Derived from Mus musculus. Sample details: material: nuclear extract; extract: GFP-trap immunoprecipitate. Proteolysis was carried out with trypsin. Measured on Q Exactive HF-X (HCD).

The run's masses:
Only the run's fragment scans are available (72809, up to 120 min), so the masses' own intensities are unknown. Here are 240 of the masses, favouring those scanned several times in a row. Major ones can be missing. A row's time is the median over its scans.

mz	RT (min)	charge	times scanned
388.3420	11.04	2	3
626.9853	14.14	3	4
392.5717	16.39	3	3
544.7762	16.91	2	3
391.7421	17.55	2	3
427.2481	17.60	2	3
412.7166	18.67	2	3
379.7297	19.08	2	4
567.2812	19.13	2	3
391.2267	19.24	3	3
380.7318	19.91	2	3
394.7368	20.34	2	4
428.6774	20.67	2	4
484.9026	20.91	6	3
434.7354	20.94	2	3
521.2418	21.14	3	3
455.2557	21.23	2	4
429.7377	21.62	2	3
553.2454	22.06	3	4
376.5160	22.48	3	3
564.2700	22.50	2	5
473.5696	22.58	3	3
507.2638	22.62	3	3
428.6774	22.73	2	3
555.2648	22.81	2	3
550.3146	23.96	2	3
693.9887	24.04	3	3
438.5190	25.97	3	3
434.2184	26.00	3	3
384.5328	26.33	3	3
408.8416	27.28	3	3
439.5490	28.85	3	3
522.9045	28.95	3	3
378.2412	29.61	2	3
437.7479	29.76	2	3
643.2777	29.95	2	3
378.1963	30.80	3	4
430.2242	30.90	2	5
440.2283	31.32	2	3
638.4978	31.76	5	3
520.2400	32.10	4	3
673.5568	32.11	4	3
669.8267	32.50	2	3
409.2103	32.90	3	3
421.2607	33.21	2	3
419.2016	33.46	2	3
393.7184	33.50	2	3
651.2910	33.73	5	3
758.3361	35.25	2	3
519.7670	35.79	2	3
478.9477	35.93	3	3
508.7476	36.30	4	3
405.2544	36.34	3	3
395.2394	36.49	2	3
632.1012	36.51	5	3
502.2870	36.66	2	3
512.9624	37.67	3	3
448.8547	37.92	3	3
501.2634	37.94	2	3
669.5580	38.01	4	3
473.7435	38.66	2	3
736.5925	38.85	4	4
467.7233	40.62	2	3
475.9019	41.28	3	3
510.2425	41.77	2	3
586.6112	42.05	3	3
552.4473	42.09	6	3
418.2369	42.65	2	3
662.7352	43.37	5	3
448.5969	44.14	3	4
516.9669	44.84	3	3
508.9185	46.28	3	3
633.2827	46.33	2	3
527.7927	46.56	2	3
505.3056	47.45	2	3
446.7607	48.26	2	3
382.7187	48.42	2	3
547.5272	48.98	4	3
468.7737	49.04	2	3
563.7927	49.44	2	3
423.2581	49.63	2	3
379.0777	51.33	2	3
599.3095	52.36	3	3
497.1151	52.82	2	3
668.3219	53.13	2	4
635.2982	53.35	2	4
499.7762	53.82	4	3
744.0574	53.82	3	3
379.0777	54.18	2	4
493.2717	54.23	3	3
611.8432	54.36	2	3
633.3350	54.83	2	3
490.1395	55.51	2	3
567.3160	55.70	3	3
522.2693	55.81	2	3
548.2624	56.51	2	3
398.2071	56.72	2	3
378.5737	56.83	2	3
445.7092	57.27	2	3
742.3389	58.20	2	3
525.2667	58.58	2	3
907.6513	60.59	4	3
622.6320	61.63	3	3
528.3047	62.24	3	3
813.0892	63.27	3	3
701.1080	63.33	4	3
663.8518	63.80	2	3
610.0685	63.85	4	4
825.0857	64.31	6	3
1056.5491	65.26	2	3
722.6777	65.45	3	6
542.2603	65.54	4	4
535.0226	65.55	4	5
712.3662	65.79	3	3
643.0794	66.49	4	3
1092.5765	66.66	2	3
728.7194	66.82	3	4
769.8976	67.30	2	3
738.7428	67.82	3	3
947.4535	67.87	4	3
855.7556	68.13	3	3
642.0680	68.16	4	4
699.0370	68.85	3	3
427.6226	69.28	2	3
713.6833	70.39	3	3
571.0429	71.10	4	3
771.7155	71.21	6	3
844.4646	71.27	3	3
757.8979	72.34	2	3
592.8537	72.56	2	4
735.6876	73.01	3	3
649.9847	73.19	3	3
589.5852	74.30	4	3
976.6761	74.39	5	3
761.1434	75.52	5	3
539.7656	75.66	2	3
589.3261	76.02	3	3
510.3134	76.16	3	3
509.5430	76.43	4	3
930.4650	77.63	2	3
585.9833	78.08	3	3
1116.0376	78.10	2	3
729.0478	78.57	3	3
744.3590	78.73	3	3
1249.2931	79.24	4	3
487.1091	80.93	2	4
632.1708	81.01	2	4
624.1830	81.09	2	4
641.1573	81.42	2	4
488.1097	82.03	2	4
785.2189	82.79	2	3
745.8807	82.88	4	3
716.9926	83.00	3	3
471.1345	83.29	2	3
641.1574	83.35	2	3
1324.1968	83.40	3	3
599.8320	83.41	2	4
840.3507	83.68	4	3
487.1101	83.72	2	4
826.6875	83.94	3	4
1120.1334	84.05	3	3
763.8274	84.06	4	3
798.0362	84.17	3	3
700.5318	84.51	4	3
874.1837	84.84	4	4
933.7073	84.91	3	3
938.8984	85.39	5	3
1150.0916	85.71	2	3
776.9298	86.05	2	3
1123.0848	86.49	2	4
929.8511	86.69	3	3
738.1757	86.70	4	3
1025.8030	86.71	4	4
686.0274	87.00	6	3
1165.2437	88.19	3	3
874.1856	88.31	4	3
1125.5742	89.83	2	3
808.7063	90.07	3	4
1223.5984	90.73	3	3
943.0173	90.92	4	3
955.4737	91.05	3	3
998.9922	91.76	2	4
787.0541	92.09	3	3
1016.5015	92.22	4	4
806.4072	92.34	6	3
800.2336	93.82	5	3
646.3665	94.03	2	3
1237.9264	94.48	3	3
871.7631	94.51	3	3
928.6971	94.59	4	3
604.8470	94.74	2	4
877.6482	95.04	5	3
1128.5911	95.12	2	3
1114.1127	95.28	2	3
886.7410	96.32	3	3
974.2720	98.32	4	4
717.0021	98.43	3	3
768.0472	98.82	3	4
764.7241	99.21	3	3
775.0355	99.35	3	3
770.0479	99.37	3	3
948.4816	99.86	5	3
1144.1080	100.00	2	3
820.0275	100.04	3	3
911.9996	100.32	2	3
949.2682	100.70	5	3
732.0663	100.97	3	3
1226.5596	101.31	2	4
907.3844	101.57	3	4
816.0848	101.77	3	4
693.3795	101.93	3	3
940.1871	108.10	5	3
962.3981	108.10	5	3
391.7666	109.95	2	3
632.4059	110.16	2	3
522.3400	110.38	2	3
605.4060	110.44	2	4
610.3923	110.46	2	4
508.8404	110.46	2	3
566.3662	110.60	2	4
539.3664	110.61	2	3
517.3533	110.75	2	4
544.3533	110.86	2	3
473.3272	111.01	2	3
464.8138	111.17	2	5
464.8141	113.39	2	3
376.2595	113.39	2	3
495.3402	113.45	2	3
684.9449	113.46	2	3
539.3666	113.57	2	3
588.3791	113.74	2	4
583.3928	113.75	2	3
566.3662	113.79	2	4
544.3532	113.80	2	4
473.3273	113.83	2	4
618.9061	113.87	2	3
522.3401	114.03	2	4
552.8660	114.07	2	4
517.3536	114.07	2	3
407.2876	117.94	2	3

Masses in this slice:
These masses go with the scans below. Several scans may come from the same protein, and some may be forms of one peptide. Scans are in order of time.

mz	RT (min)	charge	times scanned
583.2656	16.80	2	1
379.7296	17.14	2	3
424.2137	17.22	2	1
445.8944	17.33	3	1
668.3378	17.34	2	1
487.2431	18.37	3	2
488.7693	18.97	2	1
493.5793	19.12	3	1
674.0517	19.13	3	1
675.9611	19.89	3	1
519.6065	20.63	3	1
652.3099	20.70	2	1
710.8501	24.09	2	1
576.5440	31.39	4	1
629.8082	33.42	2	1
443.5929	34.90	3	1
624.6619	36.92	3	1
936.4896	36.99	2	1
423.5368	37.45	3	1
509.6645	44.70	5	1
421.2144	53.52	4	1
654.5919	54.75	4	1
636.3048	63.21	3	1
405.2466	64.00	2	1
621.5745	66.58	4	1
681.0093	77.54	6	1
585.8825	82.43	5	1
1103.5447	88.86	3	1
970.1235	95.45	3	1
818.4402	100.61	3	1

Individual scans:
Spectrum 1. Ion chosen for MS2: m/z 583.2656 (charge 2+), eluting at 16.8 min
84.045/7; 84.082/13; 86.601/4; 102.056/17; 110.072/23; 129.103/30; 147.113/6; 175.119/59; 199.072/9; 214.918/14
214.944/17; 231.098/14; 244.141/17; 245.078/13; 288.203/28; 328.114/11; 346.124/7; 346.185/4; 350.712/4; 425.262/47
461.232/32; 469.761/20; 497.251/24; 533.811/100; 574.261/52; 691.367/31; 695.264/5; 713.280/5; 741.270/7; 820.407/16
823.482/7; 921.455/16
Annotated peaks:
175.12  y1 +R
288.20  y2 +L
425.26  y3 +H
691.37  y5 +EH
346.19  y5++
820.41  y6 +E
921.46  y7 +T
461.23  y7++
245.08  b2 +ED
346.12  b3 +T
741.27  b6 +EEH
328.11  b3-H2O
102.06  a1
574.26  prec-H2O++
231.10  internal-TE
84.05  imm(E-H2O)
110.07  imm(H)
Potential peptides: {"EDTEEHHLR": 0.99}
From: Heterogeneous nuclear ribonucleoproteins A2/B1 (Hnrnpa2b1, O88569) (or a close relative)

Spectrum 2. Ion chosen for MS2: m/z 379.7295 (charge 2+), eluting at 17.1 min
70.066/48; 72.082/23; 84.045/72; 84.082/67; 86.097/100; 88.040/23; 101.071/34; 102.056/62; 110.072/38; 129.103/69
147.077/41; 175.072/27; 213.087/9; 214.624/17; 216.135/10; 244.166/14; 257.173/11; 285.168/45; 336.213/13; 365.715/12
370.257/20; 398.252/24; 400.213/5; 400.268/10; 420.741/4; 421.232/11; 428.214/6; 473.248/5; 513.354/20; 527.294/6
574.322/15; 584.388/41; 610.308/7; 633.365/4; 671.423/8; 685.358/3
Annotated peaks:
244.17  y2 +PK
400.27  y3 +R
513.35  y4 +L
584.39  y5 +A
671.42  y6 +S
336.21  y6++
175.07  b2 +SS
129.10  y1-H2O
147.08  a2
70.07  imm(P)
84.08  imm(K-NH3)
86.10  imm(L/I)
Potential peptides: {"SSALRPK": 0.99}
From: Bromodomain PHD finger transcription factor (Bptf, A2A654)

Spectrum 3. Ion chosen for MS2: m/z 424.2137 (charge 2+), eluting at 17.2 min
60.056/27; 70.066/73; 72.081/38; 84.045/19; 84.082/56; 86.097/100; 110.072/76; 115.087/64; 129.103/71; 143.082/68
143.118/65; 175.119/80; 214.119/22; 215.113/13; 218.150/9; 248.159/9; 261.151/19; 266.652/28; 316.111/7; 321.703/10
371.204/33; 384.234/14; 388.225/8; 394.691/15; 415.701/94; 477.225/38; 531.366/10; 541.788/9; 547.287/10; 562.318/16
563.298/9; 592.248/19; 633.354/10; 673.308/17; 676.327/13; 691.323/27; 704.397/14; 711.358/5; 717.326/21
Annotated peaks:
175.12  y1 +R
477.23  y4 +NMG
592.25  y5 +D
691.32  y6 +V
371.20  b3 +RVD
673.31  b6 +NMG
215.11  y2-NH3
415.70  prec-NH3++
72.08  imm(V)
Potential peptides: {"RVDNMGR": 0.95}
From: E3 ubiquitin-protein ligase Itchy (Itch, Q8C863)

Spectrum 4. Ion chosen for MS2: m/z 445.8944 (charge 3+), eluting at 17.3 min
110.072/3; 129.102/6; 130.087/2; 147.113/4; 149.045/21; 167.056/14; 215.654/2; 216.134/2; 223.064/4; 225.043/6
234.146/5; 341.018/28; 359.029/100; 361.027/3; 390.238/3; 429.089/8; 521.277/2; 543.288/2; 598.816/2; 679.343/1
Annotated peaks:
147.11  y1 +K
234.15  y2 +S
390.24  y4 +GV
521.28  y5 +M
679.34  y7 +GT
543.29  b4
129.10  y1-H2O
130.09  y1-NH3
216.13  y2-H2O
Potential peptides: {"RKEENGTMGVSK": 0.90}
From: THO complex subunit 2 (Thoc2, B1AZI6)

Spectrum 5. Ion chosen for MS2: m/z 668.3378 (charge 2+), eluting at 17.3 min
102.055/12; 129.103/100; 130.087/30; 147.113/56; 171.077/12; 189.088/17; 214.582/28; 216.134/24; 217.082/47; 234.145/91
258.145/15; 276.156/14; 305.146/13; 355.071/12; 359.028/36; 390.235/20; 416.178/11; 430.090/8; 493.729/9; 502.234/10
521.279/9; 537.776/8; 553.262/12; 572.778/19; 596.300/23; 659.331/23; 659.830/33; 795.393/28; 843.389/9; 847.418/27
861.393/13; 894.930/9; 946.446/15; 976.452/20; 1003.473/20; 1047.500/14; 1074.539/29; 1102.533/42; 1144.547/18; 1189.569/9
The same neutral mass as scan 4, at another charge and at about the same time. Recurring here: scan 4's y1, y2, y4 and y5.
Annotated peaks:
147.11  y1 +K
234.15  y2 +S
390.24  y4 +GV
521.28  y5 +M
946.45  b8
1003.47  b9 +G
502.23  b9++
1102.53  b10 +V
1189.57  b11 +S
129.10  y1-H2O
130.09  y1-NH3
216.13  y2-H2O
493.73  b9-NH3++
1074.54  a10
659.33  prec-H2O++
659.83  prec-NH3++
258.15  internal-KE
102.06  imm(E)
Potential peptides: {"RKEENGTMGVSK": 0.90}
From: THO complex subunit 2 (Thoc2, B1AZI6)
Looks chimeric with: TDAQKTESPAEGKEQEEK/3 at m/z 668.98, with b2 217.08, y2 276.16, b4 416.18, y7 847.42, b8 861.39, y9 1047.50, y10 1144.55

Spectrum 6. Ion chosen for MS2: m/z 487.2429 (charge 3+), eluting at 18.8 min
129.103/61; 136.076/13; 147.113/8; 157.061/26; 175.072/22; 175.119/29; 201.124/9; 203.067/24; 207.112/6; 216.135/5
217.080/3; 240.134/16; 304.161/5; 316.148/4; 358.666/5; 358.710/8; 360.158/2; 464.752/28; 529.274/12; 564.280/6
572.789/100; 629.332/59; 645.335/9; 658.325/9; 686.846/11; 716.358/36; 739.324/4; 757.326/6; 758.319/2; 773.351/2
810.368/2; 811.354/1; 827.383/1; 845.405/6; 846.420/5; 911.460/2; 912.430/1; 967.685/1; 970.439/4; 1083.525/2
Annotated peaks:
175.12  y1 +R
358.71  y5++
464.75  y7++ +PD
529.27  y8++ +E
572.79  y9++ +S
629.33  y10++ +I
686.85  y11++ +D
203.07  b2 +SD
316.15  b3 +I
564.28  y9-NH3++
175.07  a2
201.12  internal-IS
217.08  internal-SE
Potential peptides: {"SDISEPDREQKR": 0.99}
From: THO complex subunit 2 (Thoc2, B1AZI6)

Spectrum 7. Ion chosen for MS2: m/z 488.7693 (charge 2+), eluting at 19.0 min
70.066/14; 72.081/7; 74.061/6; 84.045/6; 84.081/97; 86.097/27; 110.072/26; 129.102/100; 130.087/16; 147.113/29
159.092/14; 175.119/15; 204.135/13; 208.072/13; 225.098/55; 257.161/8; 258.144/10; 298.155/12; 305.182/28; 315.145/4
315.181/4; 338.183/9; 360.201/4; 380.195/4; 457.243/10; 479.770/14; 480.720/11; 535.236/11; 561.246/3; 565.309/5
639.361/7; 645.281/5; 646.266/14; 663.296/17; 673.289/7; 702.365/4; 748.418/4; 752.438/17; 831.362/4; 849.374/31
Annotated peaks:
147.11  y1 +K
639.36  y5
752.44  y6 +L
225.10  b2 +SH
338.18  b3 +L
565.31  b5 +IN
702.37  b6 +H
129.10  y1-H2O
130.09  y1-NH3
257.16  y2-H2O
258.14  y2-NH3
479.77  prec-H2O++
84.05  imm(Q-NH3)
84.08  imm(K-NH3)
86.10  imm(L/I)
110.07  imm(H)
Potential peptides: {"SHLINHQK": 0.99}
From: a variant or close relative of Zinc finger protein 989 (Zfp989, H3BLB0)

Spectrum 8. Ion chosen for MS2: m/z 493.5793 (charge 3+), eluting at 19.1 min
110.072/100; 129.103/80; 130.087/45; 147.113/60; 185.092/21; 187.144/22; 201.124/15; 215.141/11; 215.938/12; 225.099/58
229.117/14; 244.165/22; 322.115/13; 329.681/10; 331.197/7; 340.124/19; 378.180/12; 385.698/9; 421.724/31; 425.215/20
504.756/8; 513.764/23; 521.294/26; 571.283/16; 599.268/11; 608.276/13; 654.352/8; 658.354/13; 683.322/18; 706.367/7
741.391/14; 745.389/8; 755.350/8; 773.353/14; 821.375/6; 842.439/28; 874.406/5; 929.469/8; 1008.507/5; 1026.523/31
Annotated peaks:
147.11  y1 +K
521.29  y5
658.35  y6 +H
329.68  y6++
745.39  y7 +S
842.44  y8 +P
421.72  y8++
929.47  y9 +S
1026.52  y10 +P
513.76  y10++
683.32  y13++ +DSH
229.12  b2 +ID
821.38  b8
129.10  y1-H2O
130.09  y1-NH3
1008.51  y10-H2O
504.76  y10-H2O++
608.28  b12-H2O++
201.12  a2
185.09  internal-PS
225.10  internal-SH
322.12  internal-DSH-H2O
340.12  internal-DSH
110.07  imm(H)
Potential peptides: {"IDSHPSPSHSSTVK": 0.99}
From: THO complex subunit 2 (Thoc2, B1AZI6)

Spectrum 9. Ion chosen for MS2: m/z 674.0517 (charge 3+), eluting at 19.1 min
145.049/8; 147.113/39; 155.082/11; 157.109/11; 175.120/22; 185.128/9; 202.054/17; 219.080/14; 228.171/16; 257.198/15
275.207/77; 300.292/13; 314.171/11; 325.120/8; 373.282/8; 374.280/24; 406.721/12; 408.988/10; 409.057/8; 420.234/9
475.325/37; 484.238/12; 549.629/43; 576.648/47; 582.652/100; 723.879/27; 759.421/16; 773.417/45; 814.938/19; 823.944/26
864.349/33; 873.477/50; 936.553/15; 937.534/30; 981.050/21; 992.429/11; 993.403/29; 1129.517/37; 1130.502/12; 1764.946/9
Annotated peaks:
147.11  y1 +K
275.21  y2 +K
374.28  y3 +V
475.33  y4 +T
936.55  y9
406.72  b7++
723.88  b14++
773.42  b15++ +V
823.94  b16++ +T
873.48  b17++ +V
937.53  b18++ +K
257.20  y2-H2O
814.94  b16-H2O++
155.08  internal-PG
228.17  internal-VK
Potential peptides: {"RAVAREESGKPGAHVTVKK": 0.90}
From: Heterogeneous nuclear ribonucleoproteins A2/B1 (Hnrnpa2b1, O88569)

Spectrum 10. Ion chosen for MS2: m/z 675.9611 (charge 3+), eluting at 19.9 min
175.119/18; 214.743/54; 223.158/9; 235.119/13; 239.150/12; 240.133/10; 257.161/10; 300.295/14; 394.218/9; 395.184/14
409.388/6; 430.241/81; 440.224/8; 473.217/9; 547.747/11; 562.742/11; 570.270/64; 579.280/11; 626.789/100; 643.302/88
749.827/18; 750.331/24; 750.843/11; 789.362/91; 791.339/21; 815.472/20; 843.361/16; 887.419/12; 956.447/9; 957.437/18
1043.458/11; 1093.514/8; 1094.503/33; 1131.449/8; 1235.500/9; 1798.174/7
Annotated peaks: -
Potential peptides: unassigned

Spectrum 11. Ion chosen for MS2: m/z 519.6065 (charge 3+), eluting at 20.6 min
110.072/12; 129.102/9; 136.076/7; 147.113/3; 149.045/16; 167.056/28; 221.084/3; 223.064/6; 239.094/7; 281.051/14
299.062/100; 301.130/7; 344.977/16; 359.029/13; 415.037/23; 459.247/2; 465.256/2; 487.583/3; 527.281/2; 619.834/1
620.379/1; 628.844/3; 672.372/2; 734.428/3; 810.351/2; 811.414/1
Annotated peaks:
620.38  y5
734.43  y6 +N
628.84  y11++
301.13  b2 +YH
619.83  y11-H2O++
110.07  imm(H)
136.08  imm(Y)
Potential peptides: {"YHTINGHNAEVR(+10)K(+8)": 0.65}
From: Heterogeneous nuclear ribonucleoproteins A2/B1 (Hnrnpa2b1, O88569), if the peptide is right

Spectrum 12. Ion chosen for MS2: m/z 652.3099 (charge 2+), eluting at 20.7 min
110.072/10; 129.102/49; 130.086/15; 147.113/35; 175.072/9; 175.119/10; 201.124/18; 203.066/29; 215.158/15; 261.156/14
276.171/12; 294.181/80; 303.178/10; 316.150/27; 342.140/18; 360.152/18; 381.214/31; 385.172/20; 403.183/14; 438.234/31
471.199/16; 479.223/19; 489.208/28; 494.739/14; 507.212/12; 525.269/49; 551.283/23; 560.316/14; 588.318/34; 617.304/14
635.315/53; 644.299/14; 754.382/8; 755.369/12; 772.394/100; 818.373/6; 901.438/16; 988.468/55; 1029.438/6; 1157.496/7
Against scan 6, the neutral mass is about 156.10 Da lighter. The peaks in common include that scan's b2 and b3. Moved by the same mass, divided by the ion's charge: scan 6's y9++ to 494.74 (y8++ here), y10++ to 551.28 (y9++ here).
Annotated peaks:
147.11  y1 +K
560.32  y4 +REQ
772.39  y6 +PD
901.44  y7 +E
988.47  y8 +S
494.74  y8++
551.28  y9++ +I
203.07  b2 +SD
316.15  b3 +I
403.18  b4 +S
1157.50  b10
129.10  y1-H2O
130.09  y1-NH3
754.38  y6-H2O
755.37  y6-NH3
385.17  b4-H2O
175.07  a2
201.12  internal-IS
Potential peptides: {"SDISEPDREQK": 0.99}
From: THO complex subunit 2 (Thoc2, B1AZI6)

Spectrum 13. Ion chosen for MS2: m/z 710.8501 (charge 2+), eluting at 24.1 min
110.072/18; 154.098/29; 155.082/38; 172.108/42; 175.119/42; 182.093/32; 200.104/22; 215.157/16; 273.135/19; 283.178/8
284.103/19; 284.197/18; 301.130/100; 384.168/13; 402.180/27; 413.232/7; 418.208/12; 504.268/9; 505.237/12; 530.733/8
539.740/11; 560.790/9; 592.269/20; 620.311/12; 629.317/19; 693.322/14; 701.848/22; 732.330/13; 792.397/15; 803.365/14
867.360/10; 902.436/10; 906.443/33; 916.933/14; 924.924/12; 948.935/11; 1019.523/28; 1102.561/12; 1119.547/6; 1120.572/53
Annotated peaks:
284.20  y2 +VR(+10)
413.23  y3 +E
792.40  y7
906.44  y8 +N
1019.52  y9 +I
1120.57  y10 +T
560.79  y10++
629.32  y11++ +H
301.13  b2 +YH
402.18  b3 +T
1102.56  y10-H2O
620.31  y11-H2O++
384.17  b3-H2O
273.14  a2
701.85  prec-H2O++
110.07  imm(H)
Potential peptides: {"YHTINGHNAEVR(+10)": 0.99}
From: Heterogeneous nuclear ribonucleoproteins A2/B1 (Hnrnpa2b1, O88569)

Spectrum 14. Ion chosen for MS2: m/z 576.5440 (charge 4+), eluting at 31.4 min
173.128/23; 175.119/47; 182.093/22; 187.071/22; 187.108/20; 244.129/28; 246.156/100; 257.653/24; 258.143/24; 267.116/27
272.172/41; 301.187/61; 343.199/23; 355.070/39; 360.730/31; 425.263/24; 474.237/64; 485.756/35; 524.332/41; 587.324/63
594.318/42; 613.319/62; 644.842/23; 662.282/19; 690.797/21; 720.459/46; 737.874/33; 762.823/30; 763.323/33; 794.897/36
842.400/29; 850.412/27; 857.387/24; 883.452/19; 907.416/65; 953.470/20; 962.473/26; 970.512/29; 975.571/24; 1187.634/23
Annotated peaks:
962.47  y8
1187.63  y10 +PK
594.32  y10++
644.84  y11++ +T
737.87  y13++ +GE
794.90  y14++ +N
244.13  b2 +KD
343.20  b3 +V
474.24  b4 +M
587.32  b5 +L
258.14  y2-NH3
257.65  y4-H2O++
850.41  y15-NH3++
Potential peptides: {"KDVMLQNGETPKDLSDEKQK": 0.90}
From: Chromodomain-helicase-DNA-binding protein 4 (Chd4, Q6PDQ2)

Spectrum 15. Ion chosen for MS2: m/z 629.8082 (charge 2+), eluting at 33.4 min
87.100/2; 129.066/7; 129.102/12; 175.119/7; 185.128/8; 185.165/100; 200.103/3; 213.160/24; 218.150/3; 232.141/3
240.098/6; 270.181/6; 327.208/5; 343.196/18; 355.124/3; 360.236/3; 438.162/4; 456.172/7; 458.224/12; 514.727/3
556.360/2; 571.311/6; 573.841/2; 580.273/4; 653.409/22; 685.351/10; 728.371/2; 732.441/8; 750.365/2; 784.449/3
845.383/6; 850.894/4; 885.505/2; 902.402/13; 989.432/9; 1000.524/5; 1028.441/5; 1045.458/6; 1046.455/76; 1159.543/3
Annotated peaks: -
Potential peptides: none found

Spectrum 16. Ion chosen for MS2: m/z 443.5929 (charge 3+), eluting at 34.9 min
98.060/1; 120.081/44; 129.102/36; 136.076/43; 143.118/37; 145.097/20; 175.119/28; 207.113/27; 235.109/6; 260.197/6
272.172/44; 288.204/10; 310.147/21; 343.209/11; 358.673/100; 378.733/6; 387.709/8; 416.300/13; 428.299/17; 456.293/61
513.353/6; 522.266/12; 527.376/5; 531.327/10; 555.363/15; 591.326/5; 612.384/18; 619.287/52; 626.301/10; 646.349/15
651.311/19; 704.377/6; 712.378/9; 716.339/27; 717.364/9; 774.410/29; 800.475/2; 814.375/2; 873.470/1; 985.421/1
Annotated peaks:
416.30  y3 +LRK
531.33  y4 +D
646.35  y5 +D
774.41  y7 +GA
387.71  y7++
873.47  y8 +V
343.21  b3 +RVS
456.29  b4 +L
555.36  b5 +V
612.38  b6 +G
129.10  y1-H2O
120.08  b2-NH3++
428.30  a4
Potential peptides: {"RVSLVGADDLRK": 0.99}
From: Protein scribble homolog (Scrib, Q80U72)

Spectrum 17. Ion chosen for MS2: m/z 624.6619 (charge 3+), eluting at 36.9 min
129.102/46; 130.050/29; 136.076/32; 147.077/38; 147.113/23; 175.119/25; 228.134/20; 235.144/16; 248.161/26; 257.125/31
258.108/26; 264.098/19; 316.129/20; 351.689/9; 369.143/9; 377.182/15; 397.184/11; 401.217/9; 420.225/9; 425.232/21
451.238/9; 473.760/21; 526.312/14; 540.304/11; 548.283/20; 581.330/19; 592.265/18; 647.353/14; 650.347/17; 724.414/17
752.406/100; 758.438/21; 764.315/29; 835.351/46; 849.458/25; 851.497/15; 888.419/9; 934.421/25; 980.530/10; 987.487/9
Annotated peaks:
147.08  y1 +Q
526.31  b5
752.41  b7 +PE
849.46  b8 +P
425.23  b8++
473.76  b9++ +P
650.35  b12++ +PQQ
130.05  y1-NH3
257.13  y2-H2O
258.11  y2-NH3
724.41  a7
420.23  internal-PPPQ
548.28  internal-PPPQQ
647.35  internal-PPPQQV
Potential peptides: {"LANRAPEPPPQQVAQQQ": 0.90}
From: Chromodomain-helicase-DNA-binding protein 4 (Chd4, Q6PDQ2)

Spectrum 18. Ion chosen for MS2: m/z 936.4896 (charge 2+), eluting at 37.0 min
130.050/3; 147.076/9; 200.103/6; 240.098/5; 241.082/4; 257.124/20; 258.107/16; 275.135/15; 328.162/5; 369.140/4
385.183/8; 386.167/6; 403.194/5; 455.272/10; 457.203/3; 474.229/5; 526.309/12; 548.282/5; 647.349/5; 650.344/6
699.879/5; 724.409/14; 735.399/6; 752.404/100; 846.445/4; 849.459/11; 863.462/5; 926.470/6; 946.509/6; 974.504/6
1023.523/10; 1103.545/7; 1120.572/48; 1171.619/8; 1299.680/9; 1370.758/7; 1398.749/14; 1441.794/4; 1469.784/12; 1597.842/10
Same neutral mass as scan 17, in a different charge state and at about the same time. The peaks in common include scan 17's b5, b7, b8, b12++ and y1.
Annotated peaks:
147.08  y1 +Q
275.14  y2 +Q
403.19  y3 +Q
474.23  y4 +A
926.47  y8
1023.52  y9 +P
1120.57  y10 +P
455.27  b4
526.31  b5 +A
752.40  b7 +PE
849.46  b8 +P
946.51  b9 +P
1171.62  b11 +PQ
1299.68  b12 +Q
650.34  b12++
1398.75  b13 +V
699.88  b13++
1469.78  b14 +A
735.40  b14++
1597.84  b15 +Q
863.46  b16++ +Q
130.05  y1-NH3
257.12  y2-H2O
258.11  y2-NH3
385.18  y3-H2O
386.17  y3-NH3
457.20  y4-NH3
1103.55  y10-NH3
724.41  a7
1370.76  a13
1441.79  a14
200.10  internal-AQ
328.16  internal-AQQ
548.28  internal-PPPQQ
647.35  internal-PPPQQV
Potential peptides: {"LANRAPEPPPQQVAQQQ": 0.99}
From: Chromodomain-helicase-DNA-binding protein 4 (Chd4, Q6PDQ2)

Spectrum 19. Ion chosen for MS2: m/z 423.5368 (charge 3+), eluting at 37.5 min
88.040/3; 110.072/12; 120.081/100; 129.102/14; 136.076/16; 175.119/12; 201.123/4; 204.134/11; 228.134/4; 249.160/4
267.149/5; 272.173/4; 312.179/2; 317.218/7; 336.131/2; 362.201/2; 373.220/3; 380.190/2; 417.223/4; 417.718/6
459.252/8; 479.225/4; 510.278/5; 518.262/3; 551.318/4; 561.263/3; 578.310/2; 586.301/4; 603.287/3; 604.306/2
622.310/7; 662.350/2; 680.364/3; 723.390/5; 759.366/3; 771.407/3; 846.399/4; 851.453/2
Annotated peaks:
175.12  y1 +R
312.18  y2 +H
459.25  y3 +F
622.31  y4 +Y
759.37  y5 +H
380.19  y5++
846.40  y6 +S
561.26  y8++ +FQ
479.23  b7++
267.15  a2
110.07  imm(H)
120.08  imm(F)
136.08  imm(Y)
Potential peptides: {"FFQSHYFHR": 0.99}
From: General transcription factor IIH subunit 1 (Gtf2h1, Q9DBA9)
Looks chimeric with: M(ox)KEIAEAYLGK/3 at m/z 423.56, with y2 204.13, y3 317.22, b4 518.26, y5 551.32, y6 680.36

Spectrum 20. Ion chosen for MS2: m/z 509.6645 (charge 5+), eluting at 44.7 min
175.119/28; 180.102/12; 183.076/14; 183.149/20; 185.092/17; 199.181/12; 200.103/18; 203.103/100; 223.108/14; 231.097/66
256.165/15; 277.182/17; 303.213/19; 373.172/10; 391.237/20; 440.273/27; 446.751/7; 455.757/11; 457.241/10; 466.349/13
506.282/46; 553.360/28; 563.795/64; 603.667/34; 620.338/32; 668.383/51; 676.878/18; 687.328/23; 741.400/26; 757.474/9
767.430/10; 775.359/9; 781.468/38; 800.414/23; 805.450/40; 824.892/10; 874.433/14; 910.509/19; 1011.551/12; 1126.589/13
Annotated peaks:
203.10  y3++ +EEK
775.36  y12++
824.89  y13++ +V
874.43  y14++ +V
373.17  b4
Potential peptides: {"SAVDLTPIVVEDKEEKKEEEEK": 0.60}
From: Chromodomain-helicase-DNA-binding protein 4 (Chd4, Q6PDQ2), if the peptide is right
Looks chimeric with: TEAQKELLDTELDLHKR/4 at m/z 510.52, with y1 175.12, b2 231.10, y2 303.21, y3 440.27, y4 553.36, y5 668.38, b6 687.33, y6 781.47, b7 800.41, y7 910.51, y8 1011.55, y9 1126.59

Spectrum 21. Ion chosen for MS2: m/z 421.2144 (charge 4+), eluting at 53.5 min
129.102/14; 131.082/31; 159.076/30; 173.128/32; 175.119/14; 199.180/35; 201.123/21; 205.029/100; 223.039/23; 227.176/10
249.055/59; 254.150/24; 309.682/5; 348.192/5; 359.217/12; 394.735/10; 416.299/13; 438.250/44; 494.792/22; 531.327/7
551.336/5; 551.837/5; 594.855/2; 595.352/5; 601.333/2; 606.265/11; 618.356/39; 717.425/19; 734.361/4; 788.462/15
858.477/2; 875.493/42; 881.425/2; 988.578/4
Annotated peaks:
175.12  y1 +R
606.27  y5
734.36  y6 +K
881.43  y7 +F
348.19  b3 +YAI
Potential peptides: {"YAILNEPFKGEMNR": 0.90}
From: Chromodomain-helicase-DNA-binding protein 4 (Chd4, Q6PDQ2)
Looks chimeric with: ASLISAVSDKLR/3 at m/z 420.58, with b2 159.08, y3 416.30, y4 531.33, y5 618.36, y6 717.43, y7 788.46, y8 875.49, y9 988.58

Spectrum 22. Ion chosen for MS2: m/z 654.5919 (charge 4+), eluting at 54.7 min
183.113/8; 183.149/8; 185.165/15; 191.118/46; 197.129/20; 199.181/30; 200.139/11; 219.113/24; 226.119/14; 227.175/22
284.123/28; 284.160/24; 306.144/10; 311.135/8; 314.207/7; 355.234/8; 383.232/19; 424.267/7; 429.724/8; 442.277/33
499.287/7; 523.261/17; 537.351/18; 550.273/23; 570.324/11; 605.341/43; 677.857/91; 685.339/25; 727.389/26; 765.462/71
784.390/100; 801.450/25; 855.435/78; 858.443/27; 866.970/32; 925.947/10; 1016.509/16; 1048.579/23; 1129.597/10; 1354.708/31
Annotated peaks:
550.27  y10++
685.34  y13++ +GNV
784.39  y15++ +PT
523.26  y15+++
925.95  y18++ +PAD
424.27  b4
537.35  b5 +I
765.46  b7 +LD
383.23  b7++
1048.58  b10 +PAD
499.29  y3-H2O
284.12  internal-DPA
Potential peptides: {"ARPVILDPADPTGNVAGGNPEGWRR": 0.90}
From: 2'-5'-oligoadenylate synthase 1A (Oas1a, P11928)
Looks chimeric with: LLSPVVPQISAPQSNKER/3 at m/z 655.04, with b2 227.18, b3 314.21, y7 858.44, y9 1016.51, y10 1129.60, y12 1354.71

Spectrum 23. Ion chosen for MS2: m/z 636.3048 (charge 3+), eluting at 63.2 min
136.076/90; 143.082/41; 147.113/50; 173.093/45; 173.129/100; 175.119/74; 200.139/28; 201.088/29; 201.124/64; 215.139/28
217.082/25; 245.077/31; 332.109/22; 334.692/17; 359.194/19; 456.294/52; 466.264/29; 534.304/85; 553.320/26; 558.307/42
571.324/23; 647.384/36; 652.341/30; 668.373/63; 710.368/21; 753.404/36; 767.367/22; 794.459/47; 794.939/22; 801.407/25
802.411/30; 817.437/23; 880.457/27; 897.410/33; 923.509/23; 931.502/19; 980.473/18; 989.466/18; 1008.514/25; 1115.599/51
Annotated peaks:
175.12  y1 +R
534.30  y4 +PYV
647.38  y5 +I
794.46  y6 +F
931.50  y7 +H
466.26  y7++
1115.60  y9 +PS
558.31  y9++
897.41  y15++
201.12  b2 +LS
173.13  a2
217.08  internal-SE
245.08  internal-DE
332.11  internal-SDE
136.08  imm(Y)
Potential peptides: {"LSDEMSEPSHFIPYVR": 0.99}
From: Coiled-coil domain-containing protein 66 (Ccdc66, Q6NS45)

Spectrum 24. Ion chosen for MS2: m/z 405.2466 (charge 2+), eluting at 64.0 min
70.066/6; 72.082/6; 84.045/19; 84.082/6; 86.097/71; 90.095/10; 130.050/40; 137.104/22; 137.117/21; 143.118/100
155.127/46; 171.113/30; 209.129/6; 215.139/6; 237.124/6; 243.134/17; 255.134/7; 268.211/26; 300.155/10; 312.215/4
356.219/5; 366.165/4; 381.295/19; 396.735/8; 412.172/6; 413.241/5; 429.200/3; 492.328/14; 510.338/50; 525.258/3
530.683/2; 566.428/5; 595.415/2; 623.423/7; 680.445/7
Annotated peaks:
155.13  y1 +K(+8)
268.21  y2 +I
680.45  y6
243.13  b2 +EI
356.22  b3 +L
413.24  b4 +G
137.12  y1-H2O
215.14  a2
396.74  prec-NH3++
300.16  internal-LGE
84.05  imm(E-H2O)
86.10  imm(L/I)
Potential peptides: {"EILGEIK(+8)": 0.35, "ELLGEIK(+8)": 0.30, "EILGELK(+8)": 0.30}
These differ only by I and L, which have the same mass.
From: E3 ubiquitin-protein ligase Itchy (Itch, Q8C863) (or a close relative)

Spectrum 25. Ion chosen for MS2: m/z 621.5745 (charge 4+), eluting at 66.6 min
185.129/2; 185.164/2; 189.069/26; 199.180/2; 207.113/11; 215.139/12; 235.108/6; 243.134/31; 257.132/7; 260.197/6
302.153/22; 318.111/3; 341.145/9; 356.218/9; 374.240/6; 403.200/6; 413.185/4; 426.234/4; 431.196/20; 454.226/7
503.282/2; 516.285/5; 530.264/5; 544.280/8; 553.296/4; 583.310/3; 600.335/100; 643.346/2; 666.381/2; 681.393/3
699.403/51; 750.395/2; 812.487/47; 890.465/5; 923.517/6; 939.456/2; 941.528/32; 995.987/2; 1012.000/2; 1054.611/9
Annotated peaks:
260.20  y2 +IK
890.47  y15++
1012.00  y17++ +NE
750.40  y19+++ +IL
235.11  b2 +YA
207.11  a2
Potential peptides: {"YAILNEPFKGEMNRGNFLEIK": 0.60}
From: Chromodomain-helicase-DNA-binding protein 4 (Chd4, Q6PDQ2), if the peptide is right
Looks chimeric with: GMLEIVPENIK/2 at m/z 621.84, with b2 189.07, b3 302.15, y3 374.24, b4 431.20, y4 503.28, b5 544.28, y5 600.34, b6 643.35, y6 699.40, y7 812.49, y8 941.53, y9 1054.61

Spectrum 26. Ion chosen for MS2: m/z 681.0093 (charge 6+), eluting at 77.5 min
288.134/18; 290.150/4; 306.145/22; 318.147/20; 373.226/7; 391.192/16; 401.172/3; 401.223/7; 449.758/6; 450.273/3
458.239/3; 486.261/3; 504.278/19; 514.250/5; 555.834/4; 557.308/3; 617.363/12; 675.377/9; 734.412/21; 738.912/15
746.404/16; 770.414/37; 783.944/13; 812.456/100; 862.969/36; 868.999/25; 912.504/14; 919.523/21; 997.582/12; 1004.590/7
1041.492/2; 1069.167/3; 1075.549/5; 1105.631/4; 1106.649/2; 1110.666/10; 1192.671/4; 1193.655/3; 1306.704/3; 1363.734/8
Annotated peaks:
290.15  y2 +DR
391.19  y3 +T
504.28  y4 +I
617.36  y5 +I
746.40  y6 +E
1075.55  y9 +DTI
1041.49  y25+++
486.26  y4-H2O
Potential peptides: {"LFVGGIKEDTEEHHLRDYFEEYGKIDTIEIITDR": 0.60}
From: Heterogeneous nuclear ribonucleoproteins A2/B1 (Hnrnpa2b1, O88569), if the peptide is right
Looks chimeric with: M(ox)AVTFIGNSTAIQELFKR/3 at m/z 681.36, with b3 318.15, y8 1004.59, y9 1105.63, y10 1192.67, y11 1306.70, y12 1363.73

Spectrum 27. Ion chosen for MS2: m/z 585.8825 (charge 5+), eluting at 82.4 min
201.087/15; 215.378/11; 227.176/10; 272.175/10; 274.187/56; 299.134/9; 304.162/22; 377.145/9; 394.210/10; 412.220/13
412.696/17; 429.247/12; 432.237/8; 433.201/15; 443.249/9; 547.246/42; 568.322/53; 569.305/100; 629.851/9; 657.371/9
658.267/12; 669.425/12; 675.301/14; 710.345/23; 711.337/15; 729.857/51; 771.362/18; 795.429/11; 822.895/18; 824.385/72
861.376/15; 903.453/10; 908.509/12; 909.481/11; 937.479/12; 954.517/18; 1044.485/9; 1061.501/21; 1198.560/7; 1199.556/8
Annotated peaks:
304.16  y2 +ER
433.20  y3 +E
547.25  y4 +N
675.30  y5 +Q
861.38  y6 +W
1061.50  y8 +SL
1198.56  y9 +H
771.36  y12++ +TEL
432.24  b3 +QRF
710.35  b5 +MF
824.39  b6 +N
412.70  b6++
937.48  b7 +I
658.27  y5-NH3
1044.49  y8-NH3
377.15  internal-DGGF
1199.56  y9 M+1
Potential peptides: {"QRFMFNIADGGFTELHSLWQNEER": 0.99}
From: Chromodomain-helicase-DNA-binding protein 4 (Chd4, Q6PDQ2)

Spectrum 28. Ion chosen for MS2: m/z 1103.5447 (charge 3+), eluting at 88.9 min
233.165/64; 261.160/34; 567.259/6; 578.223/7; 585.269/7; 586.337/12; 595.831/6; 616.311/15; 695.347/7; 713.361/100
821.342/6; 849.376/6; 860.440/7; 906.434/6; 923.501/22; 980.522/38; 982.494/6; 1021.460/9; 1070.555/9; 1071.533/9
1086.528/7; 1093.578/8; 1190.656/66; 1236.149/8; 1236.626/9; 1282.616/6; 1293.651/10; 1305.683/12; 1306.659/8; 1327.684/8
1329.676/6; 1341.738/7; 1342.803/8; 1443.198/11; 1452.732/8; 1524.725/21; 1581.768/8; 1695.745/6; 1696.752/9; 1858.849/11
Annotated peaks:
616.31  y5
713.36  y6 +P
923.50  y8 +PL
980.52  y9 +G
1190.66  y11 +PL
595.83  y11++
1305.68  y12 +D
1452.73  y13 +F
1581.77  y14 +E
1070.56  y19++
1236.15  y22++ +LFA
1293.65  y23++ +D
1443.20  y26++ +GNQ
1524.73  y27++ +Y
261.16  b2 +FI
695.35  y6-H2O
821.34  b7-NH3
233.17  a2
567.26  internal-PPGWE
Potential peptides: {"FIYGNQDLFATSQNKEFDPLGPLPPGWEK": 0.90}
From: E3 ubiquitin-protein ligase Itchy (Itch, Q8C863)

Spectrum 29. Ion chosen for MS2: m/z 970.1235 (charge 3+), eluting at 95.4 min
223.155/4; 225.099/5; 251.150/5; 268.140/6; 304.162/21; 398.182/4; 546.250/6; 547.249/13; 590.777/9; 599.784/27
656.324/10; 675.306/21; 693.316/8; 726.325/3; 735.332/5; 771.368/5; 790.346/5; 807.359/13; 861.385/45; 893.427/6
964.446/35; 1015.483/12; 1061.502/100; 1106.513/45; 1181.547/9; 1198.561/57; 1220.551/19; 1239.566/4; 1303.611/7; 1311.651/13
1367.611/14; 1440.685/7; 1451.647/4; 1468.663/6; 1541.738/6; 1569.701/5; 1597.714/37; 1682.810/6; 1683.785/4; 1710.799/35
Relative to scan 27, the neutral mass is about 17.03 Da lighter. Shared peaks include scan 27's y2, y4, y5, y6, y8, y9 and y12++. Shifted by that mass: scan 27's b5 to 693.32, b6 to 807.36.
Annotated peaks:
304.16  y2 +ER
547.25  y4 +NE
675.31  y5 +Q
861.39  y6 +W
1061.50  y8 +SL
1198.56  y9 +H
599.78  y9++
1311.65  y10 +L
656.32  y10++
1440.69  y11 +E
1541.74  y12 +T
771.37  y12++
268.14  b2 +(pyro)-QR
546.25  b4 +FM
693.32  b5 +F
807.36  b6 +N
1106.51  b9 +IAD
1220.55  b11 +GG
1367.61  b12 +F
1468.66  b13 +T
1597.71  b14 +E
1710.80  b15 +L
1181.55  b20++
590.78  y9-H2O++
398.18  b3-NH3
790.35  b6-NH3
1451.65  b13-NH3
726.33  b13-NH3++
1015.48  b18-H2O++
1682.81  a15
964.45  prec-NH3+++
223.16  internal-LH-CO
225.10  internal-HS
251.15  internal-LH
Potential peptides: {"(pyro)-QRFMFNIADGGFTELHSLWQNEER": 0.99}
From: Chromodomain-helicase-DNA-binding protein 4 (Chd4, Q6PDQ2)

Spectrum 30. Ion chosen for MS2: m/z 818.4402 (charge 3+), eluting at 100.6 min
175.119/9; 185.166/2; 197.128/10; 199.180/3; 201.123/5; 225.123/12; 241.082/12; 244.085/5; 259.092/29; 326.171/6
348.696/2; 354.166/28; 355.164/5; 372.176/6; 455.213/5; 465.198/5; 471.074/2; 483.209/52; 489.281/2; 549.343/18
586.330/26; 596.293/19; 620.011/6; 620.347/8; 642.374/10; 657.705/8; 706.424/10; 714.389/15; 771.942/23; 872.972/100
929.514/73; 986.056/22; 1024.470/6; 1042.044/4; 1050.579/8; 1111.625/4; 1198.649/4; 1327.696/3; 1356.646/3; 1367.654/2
Annotated peaks:
175.12  y1 +R
549.34  y10++
642.37  y12++ +AD
706.42  y13++ +K
771.94  y14++ +M
872.97  y16++ +SD
929.51  y17++ +L
986.06  y18++ +L
1050.58  y19++ +E
225.12  b2 +(pyro)-QL
354.17  b3 +E
483.21  b4 +E
596.29  b5 +L
1356.65  b12
465.20  b4-H2O
1024.47  b9-H2O
197.13  a2
326.17  a3
455.21  a4
201.12  internal-LS
241.08  internal-EE-H2O
259.09  internal-EE
372.18  internal-LEE
Potential peptides: {"(pyro)-QLEELLSDMKADVTRLPATIAR": 0.90}
From: Chromodomain-helicase-DNA-binding protein 4 (Chd4, Q6PDQ2)

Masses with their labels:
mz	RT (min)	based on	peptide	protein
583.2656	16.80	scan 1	EDTEEHHLR	Hnrnpa2b1 (or a close relative)
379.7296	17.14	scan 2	SSALRPK	Bptf
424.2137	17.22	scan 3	RVDNMGR	Itch
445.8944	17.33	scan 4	RKEENGTMGVSK	Thoc2
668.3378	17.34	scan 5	RKEENGTMGVSK	Thoc2
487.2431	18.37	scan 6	SDISEPDREQKR	Thoc2
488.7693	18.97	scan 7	SHLINHQK	a variant or close relative of Zfp989
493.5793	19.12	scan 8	IDSHPSPSHSSTVK	Thoc2
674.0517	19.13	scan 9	RAVAREESGKPGAHVTVKK	Hnrnpa2b1
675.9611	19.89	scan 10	not assigned	-
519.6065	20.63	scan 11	YHTINGHNAEVR(+10)K(+8) (uncertain)	Hnrnpa2b1, if the peptide is right
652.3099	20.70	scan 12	SDISEPDREQK	Thoc2
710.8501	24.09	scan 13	YHTINGHNAEVR(+10)	Hnrnpa2b1
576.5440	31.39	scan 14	KDVMLQNGETPKDLSDEKQK	Chd4
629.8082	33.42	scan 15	not assigned	-
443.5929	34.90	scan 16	RVSLVGADDLRK	Scrib
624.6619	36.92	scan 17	LANRAPEPPPQQVAQQQ	Chd4
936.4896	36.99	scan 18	LANRAPEPPPQQVAQQQ	Chd4
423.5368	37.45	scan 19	FFQSHYFHR	Gtf2h1
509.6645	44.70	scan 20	SAVDLTPIVVEDKEEKKEEEEK (uncertain)	Chd4, if the peptide is right
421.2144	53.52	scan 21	YAILNEPFKGEMNR	Chd4
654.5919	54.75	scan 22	ARPVILDPADPTGNVAGGNPEGWRR	Oas1a
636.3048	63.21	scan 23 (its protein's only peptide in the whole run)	LSDEMSEPSHFIPYVR	Ccdc66 (rests on one peptide)
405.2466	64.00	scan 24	EILGEIK(+8) (I or L uncertain)	Itch (or a close relative)
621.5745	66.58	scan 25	YAILNEPFKGEMNRGNFLEIK (uncertain)	Chd4, if the peptide is right
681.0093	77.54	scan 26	LFVGGIKEDTEEHHLRDYFEEYGKIDTIEIITDR (uncertain)	Hnrnpa2b1, if the peptide is right
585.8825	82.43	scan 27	QRFMFNIADGGFTELHSLWQNEER	Chd4
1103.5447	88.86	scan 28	FIYGNQDLFATSQNKEFDPLGPLPPGWEK	Itch
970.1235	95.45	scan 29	(pyro)-QRFMFNIADGGFTELHSLWQNEER	Chd4
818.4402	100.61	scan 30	(pyro)-QLEELLSDMKADVTRLPATIAR	Chd4

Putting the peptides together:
- Scans 1, 9 and 13: 3 peptides of Heterogeneous nuclear ribonucleoproteins A2/B1 (Hnrnpa2b1, O88569). These scans cover residues 95-113, 121-129 and 174-185 of its 353 residues. 1 of the peptides could also come from a close relative. Scans 11 and 26 may belong here too.
- Scans 3, 24 and 28: 3 peptides of E3 ubiquitin-protein ligase Itchy (Itch, Q8C863). These scans cover residues 328-334, 379-407 and 671-677 of its 864 residues. 1 of the peptides could also come from a close relative.
- Scans 4, 5, 6, 8 and 12: 4 peptides of THO complex subunit 2 (Thoc2, B1AZI6). These scans cover residues 1398-1409, 1412-1425 and 1500-1511 of its 1594 residues.
- Scans 14, 17, 18, 21, 27, 29 and 30: 5 peptides of Chromodomain-helicase-DNA-binding protein 4 (Chd4, Q6PDQ2). These scans cover residues 1673-1692, 1697-1720, 1761-1774, 1859-1880 and 1899-1915 of its 1915 residues. Scans 20 and 25 may belong here too.